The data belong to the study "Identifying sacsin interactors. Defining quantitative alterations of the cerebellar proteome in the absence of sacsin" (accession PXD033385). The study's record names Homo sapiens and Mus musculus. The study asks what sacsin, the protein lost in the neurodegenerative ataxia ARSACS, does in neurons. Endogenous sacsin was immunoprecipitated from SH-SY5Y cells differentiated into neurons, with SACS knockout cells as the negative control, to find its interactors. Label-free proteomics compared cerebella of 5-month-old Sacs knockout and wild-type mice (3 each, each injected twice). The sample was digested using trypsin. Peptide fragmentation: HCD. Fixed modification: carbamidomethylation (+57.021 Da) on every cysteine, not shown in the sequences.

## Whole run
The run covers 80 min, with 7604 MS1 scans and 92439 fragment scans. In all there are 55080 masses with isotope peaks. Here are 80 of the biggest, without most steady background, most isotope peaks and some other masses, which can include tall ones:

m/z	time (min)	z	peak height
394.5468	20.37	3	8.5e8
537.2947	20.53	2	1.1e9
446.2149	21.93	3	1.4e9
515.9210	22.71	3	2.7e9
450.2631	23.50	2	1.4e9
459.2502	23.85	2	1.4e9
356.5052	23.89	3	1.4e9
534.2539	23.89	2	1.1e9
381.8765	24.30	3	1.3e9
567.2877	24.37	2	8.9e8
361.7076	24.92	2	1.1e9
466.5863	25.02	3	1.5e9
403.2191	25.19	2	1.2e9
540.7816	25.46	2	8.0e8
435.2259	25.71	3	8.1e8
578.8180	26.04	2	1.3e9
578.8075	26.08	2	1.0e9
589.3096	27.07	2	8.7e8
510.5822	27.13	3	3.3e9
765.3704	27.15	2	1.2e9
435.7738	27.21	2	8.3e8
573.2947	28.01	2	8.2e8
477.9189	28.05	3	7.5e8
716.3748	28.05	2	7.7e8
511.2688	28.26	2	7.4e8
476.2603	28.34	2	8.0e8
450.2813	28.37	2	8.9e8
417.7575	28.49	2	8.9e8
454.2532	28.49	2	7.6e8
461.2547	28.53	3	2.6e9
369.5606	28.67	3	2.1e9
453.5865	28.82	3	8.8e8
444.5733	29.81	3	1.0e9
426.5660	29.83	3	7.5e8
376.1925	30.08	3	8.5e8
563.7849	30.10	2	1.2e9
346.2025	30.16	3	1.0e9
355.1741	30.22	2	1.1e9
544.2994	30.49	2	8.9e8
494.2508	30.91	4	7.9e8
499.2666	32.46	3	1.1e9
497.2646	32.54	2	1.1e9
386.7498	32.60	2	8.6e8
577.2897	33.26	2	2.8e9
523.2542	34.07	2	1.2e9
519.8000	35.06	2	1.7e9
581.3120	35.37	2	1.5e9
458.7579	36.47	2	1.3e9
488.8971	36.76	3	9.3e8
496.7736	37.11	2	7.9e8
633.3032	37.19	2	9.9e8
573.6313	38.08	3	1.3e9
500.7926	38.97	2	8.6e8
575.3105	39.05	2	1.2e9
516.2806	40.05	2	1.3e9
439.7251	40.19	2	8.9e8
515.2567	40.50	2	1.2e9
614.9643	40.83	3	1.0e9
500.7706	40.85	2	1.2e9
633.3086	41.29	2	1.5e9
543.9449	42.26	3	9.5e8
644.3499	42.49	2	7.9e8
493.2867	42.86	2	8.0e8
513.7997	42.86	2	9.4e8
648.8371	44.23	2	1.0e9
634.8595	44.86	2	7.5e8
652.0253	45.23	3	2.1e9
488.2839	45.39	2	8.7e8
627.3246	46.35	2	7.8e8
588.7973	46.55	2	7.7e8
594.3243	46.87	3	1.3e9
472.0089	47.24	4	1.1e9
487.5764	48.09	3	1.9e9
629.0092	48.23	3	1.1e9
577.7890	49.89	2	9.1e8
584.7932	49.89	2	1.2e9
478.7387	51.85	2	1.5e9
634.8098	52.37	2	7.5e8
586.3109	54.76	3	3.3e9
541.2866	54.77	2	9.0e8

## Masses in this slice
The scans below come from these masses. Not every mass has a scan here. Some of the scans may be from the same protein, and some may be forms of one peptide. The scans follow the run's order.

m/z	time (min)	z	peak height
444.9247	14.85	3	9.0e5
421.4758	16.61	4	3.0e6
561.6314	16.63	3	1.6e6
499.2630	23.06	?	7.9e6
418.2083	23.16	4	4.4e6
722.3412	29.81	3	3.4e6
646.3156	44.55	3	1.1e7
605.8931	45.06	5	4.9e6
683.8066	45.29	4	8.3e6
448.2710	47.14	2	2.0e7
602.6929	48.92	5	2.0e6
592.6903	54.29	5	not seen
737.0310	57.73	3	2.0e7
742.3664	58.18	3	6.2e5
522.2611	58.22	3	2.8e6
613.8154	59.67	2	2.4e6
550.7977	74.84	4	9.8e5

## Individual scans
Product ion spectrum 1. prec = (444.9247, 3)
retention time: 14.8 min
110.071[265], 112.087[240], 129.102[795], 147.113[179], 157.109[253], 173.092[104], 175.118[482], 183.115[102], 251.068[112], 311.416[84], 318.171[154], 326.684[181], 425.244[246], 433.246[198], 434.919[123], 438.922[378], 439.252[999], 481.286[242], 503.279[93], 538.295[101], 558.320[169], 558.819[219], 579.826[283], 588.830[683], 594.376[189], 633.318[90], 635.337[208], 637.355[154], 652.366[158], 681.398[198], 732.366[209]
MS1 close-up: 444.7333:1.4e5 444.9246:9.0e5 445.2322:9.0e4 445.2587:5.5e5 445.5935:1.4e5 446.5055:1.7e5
Fragment annotation: 175.118 is y1+ +R; 652.366 is y5+; 326.684 is y5++; 588.830 is y11++; 481.286 is b5+; 594.376 is b6+ +L; 681.398 is b7+ +S; 433.246 is b9++ +PS; 579.826 is b11++ +HR; 157.109 is y1-H2O+; 635.337 is y5-NH3+; 318.171 is y5-NH3++; 503.279 is y9-NH3++; 438.922 is p-H2O+++; 439.252 is p-NH3+++; 110.071 is immonium H; 112.087 is immonium R-NH3
Call: RPGIGLSPSHRR
Match confidence: secure, 99%
Protein: Auxilin (Dnajc6, Q80TZ3)

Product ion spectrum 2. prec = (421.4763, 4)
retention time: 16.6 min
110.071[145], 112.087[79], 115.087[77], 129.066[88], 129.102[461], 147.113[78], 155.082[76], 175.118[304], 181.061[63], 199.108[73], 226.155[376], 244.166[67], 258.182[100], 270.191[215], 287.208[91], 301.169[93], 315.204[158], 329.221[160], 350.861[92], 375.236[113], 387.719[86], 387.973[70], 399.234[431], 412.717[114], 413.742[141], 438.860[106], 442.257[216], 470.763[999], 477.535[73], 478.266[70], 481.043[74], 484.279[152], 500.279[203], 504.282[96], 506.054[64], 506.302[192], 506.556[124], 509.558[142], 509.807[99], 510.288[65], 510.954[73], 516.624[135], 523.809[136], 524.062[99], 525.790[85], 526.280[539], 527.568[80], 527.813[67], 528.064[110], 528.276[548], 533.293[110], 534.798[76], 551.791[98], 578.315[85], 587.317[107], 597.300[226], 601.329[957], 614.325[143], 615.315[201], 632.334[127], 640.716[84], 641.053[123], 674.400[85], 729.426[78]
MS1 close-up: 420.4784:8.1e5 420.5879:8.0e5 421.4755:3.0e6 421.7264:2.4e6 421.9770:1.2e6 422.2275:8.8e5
Fragment annotation: 175.118 is y1+ +R; 375.236 is y3+ +TV; 504.282 is y4+ +E; 601.329 is y5+ +P; 301.169 is y5++; 729.426 is y6+ +K; 413.742 is y7++ +P; 442.257 is y8++ +G; 470.763 is y9++ +G; 534.798 is y10++ +Q; 578.315 is y11++ +S; 270.191 is b2+ +RL; 399.234 is b3+ +E; 528.276 is b4+ +E; 615.315 is b5+ +S; 525.790 is y10-H2O++; 526.280 is y10-NH3++; 597.300 is b5-H2O+; 500.279 is a4+; 587.317 is a5+; 155.082 is int(GP); 226.155 is int(PK); 112.087 is immonium R-NH3
Call: RLEESQGGPKPETVR
Match confidence: secure, 99%
Protein: GTPase-activating Rap/Ran-GAP domain-like protein 3 (Garnl3, Q3V0G7)

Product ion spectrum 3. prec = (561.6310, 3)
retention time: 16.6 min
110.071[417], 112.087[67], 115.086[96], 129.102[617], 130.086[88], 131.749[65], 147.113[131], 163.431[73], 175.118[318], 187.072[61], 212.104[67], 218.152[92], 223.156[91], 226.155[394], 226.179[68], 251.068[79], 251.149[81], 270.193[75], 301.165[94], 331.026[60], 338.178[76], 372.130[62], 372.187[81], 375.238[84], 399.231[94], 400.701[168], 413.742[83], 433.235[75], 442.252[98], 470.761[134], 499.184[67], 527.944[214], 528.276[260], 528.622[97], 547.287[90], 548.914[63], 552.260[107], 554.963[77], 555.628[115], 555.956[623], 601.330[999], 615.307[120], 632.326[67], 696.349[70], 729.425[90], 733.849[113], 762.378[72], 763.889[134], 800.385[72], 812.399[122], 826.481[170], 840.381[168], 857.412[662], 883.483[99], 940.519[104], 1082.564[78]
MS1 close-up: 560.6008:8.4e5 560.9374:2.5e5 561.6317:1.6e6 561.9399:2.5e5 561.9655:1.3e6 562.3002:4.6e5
The same neutral mass as scan 2, at another charge and at about the same time. The peaks in common include that scan's y1+, y3+, y5+, y5++, y6+, y7++, y8++ and y9++.
Fragment annotation: 175.118 is y1+ +R; 375.238 is y3+ +TV; 601.330 is y5+ +PE; 301.165 is y5++; 729.425 is y6+ +K; 826.481 is y7+ +P; 413.742 is y7++; 883.483 is y8+ +G; 442.252 is y8++; 940.519 is y9+ +G; 470.761 is y9++; 763.889 is y14++; 270.193 is b2+ +RL; 399.231 is b3+ +E; 528.276 is b4+ +E; 615.307 is b5+ +S; 372.187 is b6++ +Q; 800.385 is b7+ +G; 400.701 is b7++; 857.412 is b8+ +G; 1082.564 is b10+ +PK; 840.381 is b8-NH3+; 696.349 is b13-H2O++; 555.628 is p-H2O+++; 555.956 is p-NH3+++; 212.104 is int(GGP); 226.155 is int(PK); 112.087 is immonium R-NH3
Call: RLEESQGGPKPETVR
Match confidence: secure, 99%
Protein: GTPase-activating Rap/Ran-GAP domain-like protein 3 (Garnl3, Q3V0G7)

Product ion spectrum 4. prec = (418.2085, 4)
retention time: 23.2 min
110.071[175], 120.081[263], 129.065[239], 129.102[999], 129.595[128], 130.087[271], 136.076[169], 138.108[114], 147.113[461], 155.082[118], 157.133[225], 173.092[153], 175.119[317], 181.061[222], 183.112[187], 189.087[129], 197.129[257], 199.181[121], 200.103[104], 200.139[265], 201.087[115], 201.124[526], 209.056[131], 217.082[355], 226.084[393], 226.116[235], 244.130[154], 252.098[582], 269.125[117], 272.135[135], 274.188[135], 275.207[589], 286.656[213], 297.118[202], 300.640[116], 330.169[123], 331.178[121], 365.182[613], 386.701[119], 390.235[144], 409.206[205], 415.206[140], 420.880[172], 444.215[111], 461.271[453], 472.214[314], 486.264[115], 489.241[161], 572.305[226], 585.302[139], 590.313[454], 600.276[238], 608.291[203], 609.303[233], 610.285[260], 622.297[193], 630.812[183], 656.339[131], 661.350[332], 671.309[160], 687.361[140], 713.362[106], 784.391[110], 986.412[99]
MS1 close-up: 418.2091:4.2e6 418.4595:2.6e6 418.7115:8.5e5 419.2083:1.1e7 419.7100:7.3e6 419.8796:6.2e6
Fragment annotation: 147.113 is y1+ +K; 275.207 is y2+ +K; 138.108 is y2++; 390.235 is y3+ +D; 461.271 is y4+ +A; 590.313 is y5+ +E; 661.350 is y6+ +A; 331.178 is y6++; 630.812 is y11++; 420.880 is y11+++; 687.361 is y12++ +I; 226.084 is b2+ +[Glu->pyro-Glu]-EN; 297.118 is b3+ +A; 129.102 is y1-H2O+; 130.087 is y1-NH3+; 129.595 is y2-NH3++; 572.305 is y5-H2O+; 286.656 is y5-H2O++; 622.297 is y11-NH3++; 209.056 is b2-NH3+; 269.125 is a3+; 472.214 is int(DRAE)
Call: [Glu->pyro-Glu]-ENAIDRAEQAEADKK
Match confidence: outside chance, 35%
Close rivals: [Glu->pyro-Glu]-ENALDRAEQAEADKK [outside chance, 35%]
The I/L forms fit the peaks equally well.
Protein: Tropomyosin alpha-1 chain (Tpm1, P58771) (or a close relative), if the peptide is right

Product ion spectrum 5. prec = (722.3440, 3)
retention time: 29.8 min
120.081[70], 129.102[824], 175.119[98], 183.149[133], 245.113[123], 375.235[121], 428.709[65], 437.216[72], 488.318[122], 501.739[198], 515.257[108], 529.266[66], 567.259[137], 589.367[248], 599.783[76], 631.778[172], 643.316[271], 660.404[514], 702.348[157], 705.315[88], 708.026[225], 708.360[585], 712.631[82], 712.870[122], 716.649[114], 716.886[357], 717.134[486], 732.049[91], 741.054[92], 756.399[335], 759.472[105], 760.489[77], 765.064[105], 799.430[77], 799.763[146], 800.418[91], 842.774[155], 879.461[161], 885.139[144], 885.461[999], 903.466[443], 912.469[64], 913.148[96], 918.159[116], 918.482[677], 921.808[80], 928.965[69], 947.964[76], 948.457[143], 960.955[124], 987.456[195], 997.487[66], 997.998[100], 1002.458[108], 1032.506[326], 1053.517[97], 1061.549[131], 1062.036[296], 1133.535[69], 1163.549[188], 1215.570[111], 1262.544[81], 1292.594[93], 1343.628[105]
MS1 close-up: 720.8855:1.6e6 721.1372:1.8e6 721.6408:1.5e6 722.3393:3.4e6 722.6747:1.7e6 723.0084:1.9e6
Fragment annotation: 245.113 is y2+ +PE; 515.257 is y5+ +RGG; 643.316 is y6+ +Q; 756.399 is y7+ +I; 903.466 is y8+ +F; 1032.506 is y9+ +E; 1163.549 is y10+ +M; 1292.594 is y11+ +E; 437.216 is b7++; 1002.458 is b8+ +E; 501.739 is b8++; 567.259 is b9++ +M; 1262.544 is b10+ +E; 631.778 is b10++; 705.315 is b11++ +F; 960.955 is b16++; 885.461 is y8-H2O+; 120.081 is immonium F
Call: RKPM[Oxidation]SQEEMEFIQRGGPE
Match confidence: probable, 90%
Protein: Alpha-ketoglutarate dehydrogenase component 4 (Kgd4, Q9CQX8)

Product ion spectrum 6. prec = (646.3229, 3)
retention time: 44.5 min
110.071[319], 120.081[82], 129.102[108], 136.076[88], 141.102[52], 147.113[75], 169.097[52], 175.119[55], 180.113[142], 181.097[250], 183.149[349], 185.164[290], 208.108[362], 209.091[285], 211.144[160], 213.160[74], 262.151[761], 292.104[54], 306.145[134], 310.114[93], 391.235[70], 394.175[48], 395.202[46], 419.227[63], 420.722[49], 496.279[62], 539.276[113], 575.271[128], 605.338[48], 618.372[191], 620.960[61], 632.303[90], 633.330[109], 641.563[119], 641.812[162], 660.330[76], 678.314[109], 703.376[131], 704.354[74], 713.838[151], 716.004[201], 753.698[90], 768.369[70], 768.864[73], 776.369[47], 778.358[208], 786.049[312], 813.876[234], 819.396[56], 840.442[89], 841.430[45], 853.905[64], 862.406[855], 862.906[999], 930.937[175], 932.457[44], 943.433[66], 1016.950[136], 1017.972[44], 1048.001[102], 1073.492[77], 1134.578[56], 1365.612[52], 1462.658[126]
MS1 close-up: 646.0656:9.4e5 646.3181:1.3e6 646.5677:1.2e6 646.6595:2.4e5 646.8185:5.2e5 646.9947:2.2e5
Fragment annotation: 147.113 is y1+ +K; 394.175 is y3+ +CS; 776.369 is y6+ +PWV; 1134.578 is y9+ +TTR; 704.354 is y11++ +CL; 768.864 is y12++ +E; 819.396 is y13++ +T; 862.906 is y14++ +S; 213.160 is b2+ +LV; 129.102 is y1-H2O+; 853.905 is y14-H2O++; 185.164 is a2+
Call: LVSTECLTTRPWVCSK
Match confidence: secure, 99%
Protein: C-type lectin domain family 2 member L (Clec2l, P0C7M9)

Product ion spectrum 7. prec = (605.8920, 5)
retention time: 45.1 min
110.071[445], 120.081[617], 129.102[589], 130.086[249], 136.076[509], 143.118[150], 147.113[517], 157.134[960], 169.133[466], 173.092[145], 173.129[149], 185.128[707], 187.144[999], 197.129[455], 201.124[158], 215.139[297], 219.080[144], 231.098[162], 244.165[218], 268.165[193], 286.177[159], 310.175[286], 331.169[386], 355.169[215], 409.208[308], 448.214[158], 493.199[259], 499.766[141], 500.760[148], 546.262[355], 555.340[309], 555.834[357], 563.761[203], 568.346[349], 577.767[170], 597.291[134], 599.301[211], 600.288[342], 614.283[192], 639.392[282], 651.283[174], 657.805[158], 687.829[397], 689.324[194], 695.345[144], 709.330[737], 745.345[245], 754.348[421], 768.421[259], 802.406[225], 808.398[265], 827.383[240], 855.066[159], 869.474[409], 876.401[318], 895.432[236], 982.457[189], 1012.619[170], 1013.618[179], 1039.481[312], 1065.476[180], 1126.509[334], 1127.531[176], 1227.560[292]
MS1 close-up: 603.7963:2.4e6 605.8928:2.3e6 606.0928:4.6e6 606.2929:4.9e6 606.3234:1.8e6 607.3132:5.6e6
Fragment annotation: 147.113 is y1+ +K; 409.208 is y3+ +FD; 546.262 is y4+ +H; 709.330 is y5+ +Y; 355.169 is y5++; 808.398 is y6+ +V; 895.432 is y7+ +S; 448.214 is y7++; 982.457 is y8+ +S; 1039.481 is y9+ +G; 1126.509 is y10+ +S; 563.761 is y10++; 1227.560 is y11+ +T; 614.283 is y11++; 876.401 is y23+++; 185.128 is b2+ +LA; 286.177 is b3+ +T; 600.288 is b16+++; 827.383 is b23+++; 129.102 is y1-H2O+; 130.086 is y1-NH3+; 268.165 is b3-H2O+; 157.134 is a2+; 173.092 is int(AT); 173.129 is int(VT-CO); 187.144 is int(TL-CO); 197.129 is int(TL-H2O); 201.124 is int(VT); 215.139 is int(TL); 219.080 is int(M[Oxidation]A); 231.098 is int(TE); 110.071 is immonium H; 120.081 is immonium F; 136.076 is immonium Y
Call: LATLM[Oxidation]ATEEGRPHFEVTSGSSVYHFDK
Match confidence: secure, 99%
Protein: Histone-lysine N-methyltransferase SETD7 (Setd7, Q8VHL1)

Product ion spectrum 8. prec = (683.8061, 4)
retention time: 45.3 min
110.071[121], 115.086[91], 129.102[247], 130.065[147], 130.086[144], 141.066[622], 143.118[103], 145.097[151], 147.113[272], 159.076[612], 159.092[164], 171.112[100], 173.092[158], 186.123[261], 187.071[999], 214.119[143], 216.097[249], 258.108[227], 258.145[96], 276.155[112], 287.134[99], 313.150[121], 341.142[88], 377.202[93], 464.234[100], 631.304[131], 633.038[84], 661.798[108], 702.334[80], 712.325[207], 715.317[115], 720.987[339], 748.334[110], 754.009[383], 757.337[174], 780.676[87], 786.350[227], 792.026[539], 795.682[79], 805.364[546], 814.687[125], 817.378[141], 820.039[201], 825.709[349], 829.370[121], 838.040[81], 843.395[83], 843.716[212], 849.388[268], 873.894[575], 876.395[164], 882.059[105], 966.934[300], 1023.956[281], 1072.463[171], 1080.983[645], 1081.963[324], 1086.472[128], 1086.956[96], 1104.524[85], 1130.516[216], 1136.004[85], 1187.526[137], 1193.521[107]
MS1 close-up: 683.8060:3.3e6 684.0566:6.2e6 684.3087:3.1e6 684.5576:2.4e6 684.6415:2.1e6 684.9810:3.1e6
Fragment annotation: 147.113 is y1+ +K; 276.155 is y2+ +E; 377.202 is y3+ +T; 464.234 is y4+ +S; 661.798 is y11++; 712.325 is y12++ +T; 805.364 is y13++ +W; 873.894 is y14++ +H; 966.934 is y15++ +W; 1023.956 is y16++ +N; 1080.983 is y17++ +N; 720.987 is y17+++; 1130.516 is y18++ +V; 754.009 is y18+++; 1187.526 is y19++ +N; 792.026 is y19+++; 825.709 is y20+++ +T; 849.388 is y21+++ +A; 187.071 is b2+ +AD; 258.108 is b3+ +A; 129.102 is y1-H2O+; 130.086 is y1-NH3+; 258.145 is y2-H2O+; 1072.463 is y17-NH3++; 341.142 is b4-H2O+; 159.076 is a2+; 145.097 is int(AT-CO); 173.092 is int(AT); 186.123 is int(NV-CO); 214.119 is int(NV); 216.097 is int(TN); 287.134 is int(ATN); 110.071 is immonium H; 159.092 is immonium W
Call: ADATNVNNWHWTERDASNWSTEK
Match confidence: secure, 99%
Protein: Activator of 90 kDa heat shock protein ATPase homolog 1 (Ahsa1, Q8BK64)

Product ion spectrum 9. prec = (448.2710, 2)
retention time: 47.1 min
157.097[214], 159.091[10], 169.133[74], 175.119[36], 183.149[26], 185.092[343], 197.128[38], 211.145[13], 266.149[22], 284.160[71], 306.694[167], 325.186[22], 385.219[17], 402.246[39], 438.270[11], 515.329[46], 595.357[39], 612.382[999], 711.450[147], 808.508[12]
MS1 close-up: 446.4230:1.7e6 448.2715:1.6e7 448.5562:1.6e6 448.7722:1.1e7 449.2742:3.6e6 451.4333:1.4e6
Fragment annotation: 175.119 is y1+ +R; 515.329 is y5+; 612.382 is y6+ +P; 306.694 is y6++; 197.128 is b2+ +VP; 284.160 is b3+ +S; 595.357 is y6-NH3+; 266.149 is b3-H2O+; 169.133 is a2+; 157.097 is int(PS-CO); 185.092 is int(PS); 438.270 is int(PGLLG)
Call: VPSPGLLGR
Match confidence: probable, 95%
Protein: Isoform 18 of Protocadherin-15 (Pcdh15, Q99PJ1-18) (or a close relative)

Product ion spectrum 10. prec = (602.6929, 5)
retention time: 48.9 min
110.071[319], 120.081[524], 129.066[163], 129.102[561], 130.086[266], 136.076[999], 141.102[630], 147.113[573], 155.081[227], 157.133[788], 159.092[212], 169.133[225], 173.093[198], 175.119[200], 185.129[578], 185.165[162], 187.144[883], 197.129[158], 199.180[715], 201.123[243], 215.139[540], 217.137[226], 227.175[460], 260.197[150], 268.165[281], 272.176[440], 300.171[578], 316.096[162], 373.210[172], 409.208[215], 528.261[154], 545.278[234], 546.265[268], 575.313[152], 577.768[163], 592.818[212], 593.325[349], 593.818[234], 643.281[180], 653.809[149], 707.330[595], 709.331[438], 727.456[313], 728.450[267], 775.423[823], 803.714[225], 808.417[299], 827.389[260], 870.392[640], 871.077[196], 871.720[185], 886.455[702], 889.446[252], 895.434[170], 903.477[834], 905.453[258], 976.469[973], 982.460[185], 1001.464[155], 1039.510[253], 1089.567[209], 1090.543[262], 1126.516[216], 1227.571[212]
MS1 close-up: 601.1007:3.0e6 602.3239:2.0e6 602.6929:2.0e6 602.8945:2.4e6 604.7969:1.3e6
Against scan 7, the neutral mass is about 16.00 Da lighter. The peaks in common include scan 7's y1+, y3+, y4+, y5+, y7+, y8+, y10+ and y11+. Shifted by that mass, divided by the ion's charge: that scan's y23+++ to 871.077.
Fragment annotation: 147.113 is y1+ +K; 409.208 is y3+ +FD; 546.265 is y4+ +H; 709.331 is y5+ +Y; 895.434 is y7+ +SV; 982.460 is y8+ +S; 1126.516 is y10+ +SG; 1227.571 is y11+ +T; 870.392 is y15++; 803.714 is y21+++; 827.389 is y22+++ +A; 871.077 is y23+++ +M; 185.129 is b2+ +LA; 129.102 is y1-H2O+; 130.086 is y1-NH3+; 528.261 is y4-H2O+; 268.165 is b3-H2O+; 157.133 is a2+; 110.071 is immonium H; 120.081 is immonium F; 136.076 is immonium Y
Call: LATLMATEEGRPHFEVTSGSSVYHFDK
Match confidence: secure, 99%
Protein: Histone-lysine N-methyltransferase SETD7 (Setd7, Q8VHL1)

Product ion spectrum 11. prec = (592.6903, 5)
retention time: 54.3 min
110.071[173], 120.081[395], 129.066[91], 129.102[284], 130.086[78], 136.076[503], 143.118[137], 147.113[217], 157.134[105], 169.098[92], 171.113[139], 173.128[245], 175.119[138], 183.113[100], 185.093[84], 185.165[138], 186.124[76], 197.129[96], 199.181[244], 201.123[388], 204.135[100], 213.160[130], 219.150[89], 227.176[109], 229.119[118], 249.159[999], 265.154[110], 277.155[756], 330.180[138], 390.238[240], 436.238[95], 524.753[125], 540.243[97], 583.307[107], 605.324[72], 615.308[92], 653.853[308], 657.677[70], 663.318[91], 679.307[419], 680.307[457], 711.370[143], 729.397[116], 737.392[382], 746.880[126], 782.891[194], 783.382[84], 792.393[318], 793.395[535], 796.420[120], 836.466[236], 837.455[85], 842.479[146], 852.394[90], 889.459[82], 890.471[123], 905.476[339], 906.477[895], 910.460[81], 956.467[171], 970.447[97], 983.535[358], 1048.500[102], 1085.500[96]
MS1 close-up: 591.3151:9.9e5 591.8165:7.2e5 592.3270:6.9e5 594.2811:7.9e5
Fragment annotation: 175.119 is y1+ +R; 330.180 is y5++; 796.420 is y6+ +H; 910.460 is y7+ +N; 605.324 is y10++ +SVI; 653.853 is y11++ +P; 436.238 is y11+++; 711.370 is y12++ +D; 746.880 is y13++ +A; 890.471 is y16++ +STV; 679.307 is b6+; 540.243 is b10++; 157.134 is a2+; 110.071 is immonium H; 120.081 is immonium F
Call: IAQNDHDLGDTSTVADPSVINHLFSHR
Match confidence: probable, 90%
Protein: Acetyl-coenzyme A synthetase, cytoplasmic (Acss2, Q9QXG4)

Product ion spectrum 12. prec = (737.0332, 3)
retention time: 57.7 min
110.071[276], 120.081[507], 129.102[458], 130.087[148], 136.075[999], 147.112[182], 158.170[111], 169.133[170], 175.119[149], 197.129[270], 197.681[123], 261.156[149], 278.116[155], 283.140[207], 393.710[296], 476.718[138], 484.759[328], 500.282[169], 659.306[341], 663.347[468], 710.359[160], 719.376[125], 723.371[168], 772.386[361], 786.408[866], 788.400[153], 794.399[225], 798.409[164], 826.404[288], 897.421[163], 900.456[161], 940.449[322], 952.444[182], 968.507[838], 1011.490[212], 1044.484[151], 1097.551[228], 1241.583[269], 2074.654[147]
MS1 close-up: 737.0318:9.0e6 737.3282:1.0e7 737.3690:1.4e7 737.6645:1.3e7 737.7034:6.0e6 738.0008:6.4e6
Fragment annotation: 147.112 is y1+ +K; 659.306 is y5+; 772.386 is y6+ +I; 968.507 is y8+ +PV; 484.759 is y8++; 1097.551 is y9+ +E; 500.282 is b4+; 663.347 is b5+ +Y; 826.404 is b6+ +Y; 940.449 is b7+ +N; 1011.490 is b8+ +A; 1241.583 is b10+ +TE; 129.102 is y1-H2O+; 130.087 is y1-NH3+; 897.421 is y15-NH3++; 710.359 is b12-H2O++; 798.409 is a6+; 169.133 is int(PV-CO); 197.129 is int(PV); 120.081 is immonium F; 136.075 is immonium Y
Call: RLETYYNATEPVISFYDK
Match confidence: secure, 99%
Protein: Adenylate kinase isoenzyme 1 (Ak1, Q9R0Y5)

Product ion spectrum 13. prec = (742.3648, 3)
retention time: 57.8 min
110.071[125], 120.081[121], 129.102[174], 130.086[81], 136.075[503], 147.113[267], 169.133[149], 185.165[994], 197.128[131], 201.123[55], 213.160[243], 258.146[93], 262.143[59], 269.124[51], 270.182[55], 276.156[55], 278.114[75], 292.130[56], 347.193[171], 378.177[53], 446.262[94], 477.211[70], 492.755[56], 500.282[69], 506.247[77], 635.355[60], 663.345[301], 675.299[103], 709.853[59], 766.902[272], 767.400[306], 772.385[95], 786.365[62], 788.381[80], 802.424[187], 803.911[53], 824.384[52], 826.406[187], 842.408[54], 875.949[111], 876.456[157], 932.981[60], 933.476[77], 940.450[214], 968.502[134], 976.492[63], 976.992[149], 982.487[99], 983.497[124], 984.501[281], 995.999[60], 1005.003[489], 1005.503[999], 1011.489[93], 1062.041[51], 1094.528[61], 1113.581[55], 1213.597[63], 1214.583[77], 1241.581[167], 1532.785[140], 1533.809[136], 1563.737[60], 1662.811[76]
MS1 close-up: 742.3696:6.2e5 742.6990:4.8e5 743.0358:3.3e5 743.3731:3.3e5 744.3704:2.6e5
Fragment annotation: no assignments
Call: unknown

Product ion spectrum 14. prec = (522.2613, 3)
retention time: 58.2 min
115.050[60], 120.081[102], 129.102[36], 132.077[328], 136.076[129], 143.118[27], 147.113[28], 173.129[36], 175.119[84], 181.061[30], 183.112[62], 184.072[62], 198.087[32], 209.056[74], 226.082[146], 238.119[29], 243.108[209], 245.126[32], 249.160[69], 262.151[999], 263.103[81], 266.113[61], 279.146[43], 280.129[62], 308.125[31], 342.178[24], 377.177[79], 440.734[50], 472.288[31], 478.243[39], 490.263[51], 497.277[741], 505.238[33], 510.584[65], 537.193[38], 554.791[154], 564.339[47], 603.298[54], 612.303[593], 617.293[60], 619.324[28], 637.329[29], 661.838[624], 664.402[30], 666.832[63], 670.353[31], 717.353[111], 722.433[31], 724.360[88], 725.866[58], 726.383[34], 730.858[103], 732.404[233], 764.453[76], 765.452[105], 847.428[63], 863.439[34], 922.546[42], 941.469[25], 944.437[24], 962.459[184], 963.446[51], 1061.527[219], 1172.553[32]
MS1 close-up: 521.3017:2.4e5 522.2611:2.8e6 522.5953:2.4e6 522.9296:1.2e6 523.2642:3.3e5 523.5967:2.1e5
Fragment annotation: 175.119 is y1+ +R; 262.151 is y2+ +S; 377.177 is y3+ +D; 490.263 is y4+ +L; 637.329 is y5+ +F; 724.360 is y6+ +S; 440.734 is y7++ +R; 497.277 is y8++ +I; 554.791 is y9++ +D; 612.303 is y10++ +D; 661.838 is y11++ +V; 725.866 is y12++ +Q; 243.108 is b2+ +NQ; 342.178 is b3+ +V; 245.126 is y2-NH3+; 619.324 is y5-H2O+; 863.439 is y7-NH3+; 603.298 is y10-H2O++; 717.353 is y12-NH3++; 226.082 is b2-NH3+; 120.081 is immonium F
Call: NQVDDIRSFLDSR
Match confidence: secure, 99%
Protein: Auxilin (Dnajc6, Q80TZ3)

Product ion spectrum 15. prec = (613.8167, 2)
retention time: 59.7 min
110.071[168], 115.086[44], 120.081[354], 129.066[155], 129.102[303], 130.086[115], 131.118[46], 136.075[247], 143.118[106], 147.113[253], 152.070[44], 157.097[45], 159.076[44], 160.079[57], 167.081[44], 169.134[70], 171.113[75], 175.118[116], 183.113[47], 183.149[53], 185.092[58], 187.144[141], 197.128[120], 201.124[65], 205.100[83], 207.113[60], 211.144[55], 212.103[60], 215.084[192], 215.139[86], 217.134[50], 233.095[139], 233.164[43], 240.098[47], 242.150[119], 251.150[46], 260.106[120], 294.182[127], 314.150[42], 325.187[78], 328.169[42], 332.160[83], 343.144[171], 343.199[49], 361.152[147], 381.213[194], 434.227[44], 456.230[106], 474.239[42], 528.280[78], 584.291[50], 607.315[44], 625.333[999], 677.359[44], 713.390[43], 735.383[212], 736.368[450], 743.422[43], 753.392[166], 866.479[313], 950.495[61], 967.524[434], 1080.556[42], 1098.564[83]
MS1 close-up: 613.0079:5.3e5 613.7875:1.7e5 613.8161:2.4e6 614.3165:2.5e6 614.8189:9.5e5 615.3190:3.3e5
Fragment annotation: 147.113 is y1+ +K; 294.182 is y2+ +F; 381.213 is y3+ +S; 528.280 is y4+ +F; 625.333 is y5+ +P; 753.392 is y6+ +Q; 866.479 is y7+ +L; 967.524 is y8+ +T; 1098.564 is y9+ +M; 129.066 is b2+ +GA; 260.106 is b3+ +M; 361.152 is b4+ +T; 474.239 is b5+ +L; 129.102 is y1-H2O+; 130.086 is y1-NH3+; 735.383 is y6-H2O+; 736.368 is y6-NH3+; 950.495 is y8-NH3+; 1080.556 is y9-H2O+; 343.144 is b4-H2O+; 456.230 is b5-H2O+; 584.291 is b6-H2O+; 187.144 is int(TL-CO); 197.128 is int(TL-H2O); 205.100 is int(MT-CO); 215.084 is int(MT-H2O); 215.139 is int(TL); 233.095 is int(MT); 242.150 is int(LQ); 314.150 is int(PFS-H2O); 325.187 is int(TLQ-H2O); 332.160 is int(PFS); 343.199 is int(TLQ); 120.081 is immonium F
Call: GAMTLQPFSFK
Match confidence: secure, 99%
Protein: Leucine-rich repeat LGI family member 2 (Lgi2, Q8K4Z0)

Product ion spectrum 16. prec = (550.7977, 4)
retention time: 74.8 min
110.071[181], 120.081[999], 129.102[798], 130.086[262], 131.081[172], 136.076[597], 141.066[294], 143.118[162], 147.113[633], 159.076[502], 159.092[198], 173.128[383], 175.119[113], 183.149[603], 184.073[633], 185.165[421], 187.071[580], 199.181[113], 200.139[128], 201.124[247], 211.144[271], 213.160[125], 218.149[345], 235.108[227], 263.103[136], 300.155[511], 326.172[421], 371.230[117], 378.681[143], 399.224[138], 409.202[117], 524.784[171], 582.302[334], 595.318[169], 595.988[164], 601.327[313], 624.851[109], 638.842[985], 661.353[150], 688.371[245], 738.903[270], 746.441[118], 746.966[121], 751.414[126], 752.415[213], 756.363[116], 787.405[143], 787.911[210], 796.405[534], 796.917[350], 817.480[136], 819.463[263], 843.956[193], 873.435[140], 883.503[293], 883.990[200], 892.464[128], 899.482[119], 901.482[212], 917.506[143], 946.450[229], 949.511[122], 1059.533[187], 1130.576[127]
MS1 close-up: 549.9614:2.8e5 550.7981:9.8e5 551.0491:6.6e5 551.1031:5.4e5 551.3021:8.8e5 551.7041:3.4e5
Fragment annotation: 147.113 is y1+ +K; 218.149 is y2+ +A; 524.784 is y9++; 582.302 is y10++ +D; 638.842 is y11++ +L; 688.371 is y12++ +V; 738.903 is y13++ +T; 796.405 is y14++ +D; 901.482 is y16++ +PL; 601.327 is y16+++; 187.071 is b2+ +GE; 300.155 is b3+ +L; 399.224 is b4+ +V; 129.102 is y1-H2O+; 130.086 is y1-NH3+; 200.139 is y2-H2O+; 201.124 is y2-NH3+; 787.405 is y7-NH3+; 843.956 is y15-H2O++; 892.464 is y16-H2O++; 159.076 is a2+; 371.230 is a4+; 326.172 is int(PLD)
Call: GELVPLDTVLDMLRDAMLAK
Match confidence: secure, 99%
Protein: Adenylate kinase isoenzyme 1 (Ak1, Q9R0Y5)

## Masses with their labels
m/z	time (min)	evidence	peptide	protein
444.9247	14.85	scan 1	RPGIGLSPSHRR	Dnajc6
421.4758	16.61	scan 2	RLEESQGGPKPETVR	Garnl3
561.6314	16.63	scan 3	RLEESQGGPKPETVR	Garnl3
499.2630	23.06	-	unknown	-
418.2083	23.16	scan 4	[Glu->pyro-Glu]-ENAIDRAEQAEADKK (only a guess)	Tpm1 (or a close relative), if the peptide is right
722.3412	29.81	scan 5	RKPM[Oxidation]SQEEMEFIQRGGPE	Kgd4
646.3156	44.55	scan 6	LVSTECLTTRPWVCSK	Clec2l
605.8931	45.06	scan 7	LATLM[Oxidation]ATEEGRPHFEVTSGSSVYHFDK	Setd7
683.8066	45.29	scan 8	ADATNVNNWHWTERDASNWSTEK	Ahsa1
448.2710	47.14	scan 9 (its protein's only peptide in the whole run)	VPSPGLLGR	Pcdh15 (or a close relative) (rests on one peptide)
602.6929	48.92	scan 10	LATLMATEEGRPHFEVTSGSSVYHFDK	Setd7
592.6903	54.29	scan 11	IAQNDHDLGDTSTVADPSVINHLFSHR	Acss2
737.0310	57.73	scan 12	RLETYYNATEPVISFYDK	Ak1
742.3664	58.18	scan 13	unknown	-
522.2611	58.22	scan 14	NQVDDIRSFLDSR	Dnajc6
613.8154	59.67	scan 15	GAMTLQPFSFK	Lgi2
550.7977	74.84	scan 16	GELVPLDTVLDMLRDAMLAK	Ak1

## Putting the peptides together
- Scans 1 and 14: 2 peptides of Auxilin (Dnajc6, Q80TZ3). These scans cover residues 114-126 and 224-235 of its 938 residues.
- Scans 12 and 16: 2 peptides of Adenylate kinase isoenzyme 1 (Ak1, Q9R0Y5). These scans cover residues 64-83 and 149-166 of its 194 residues.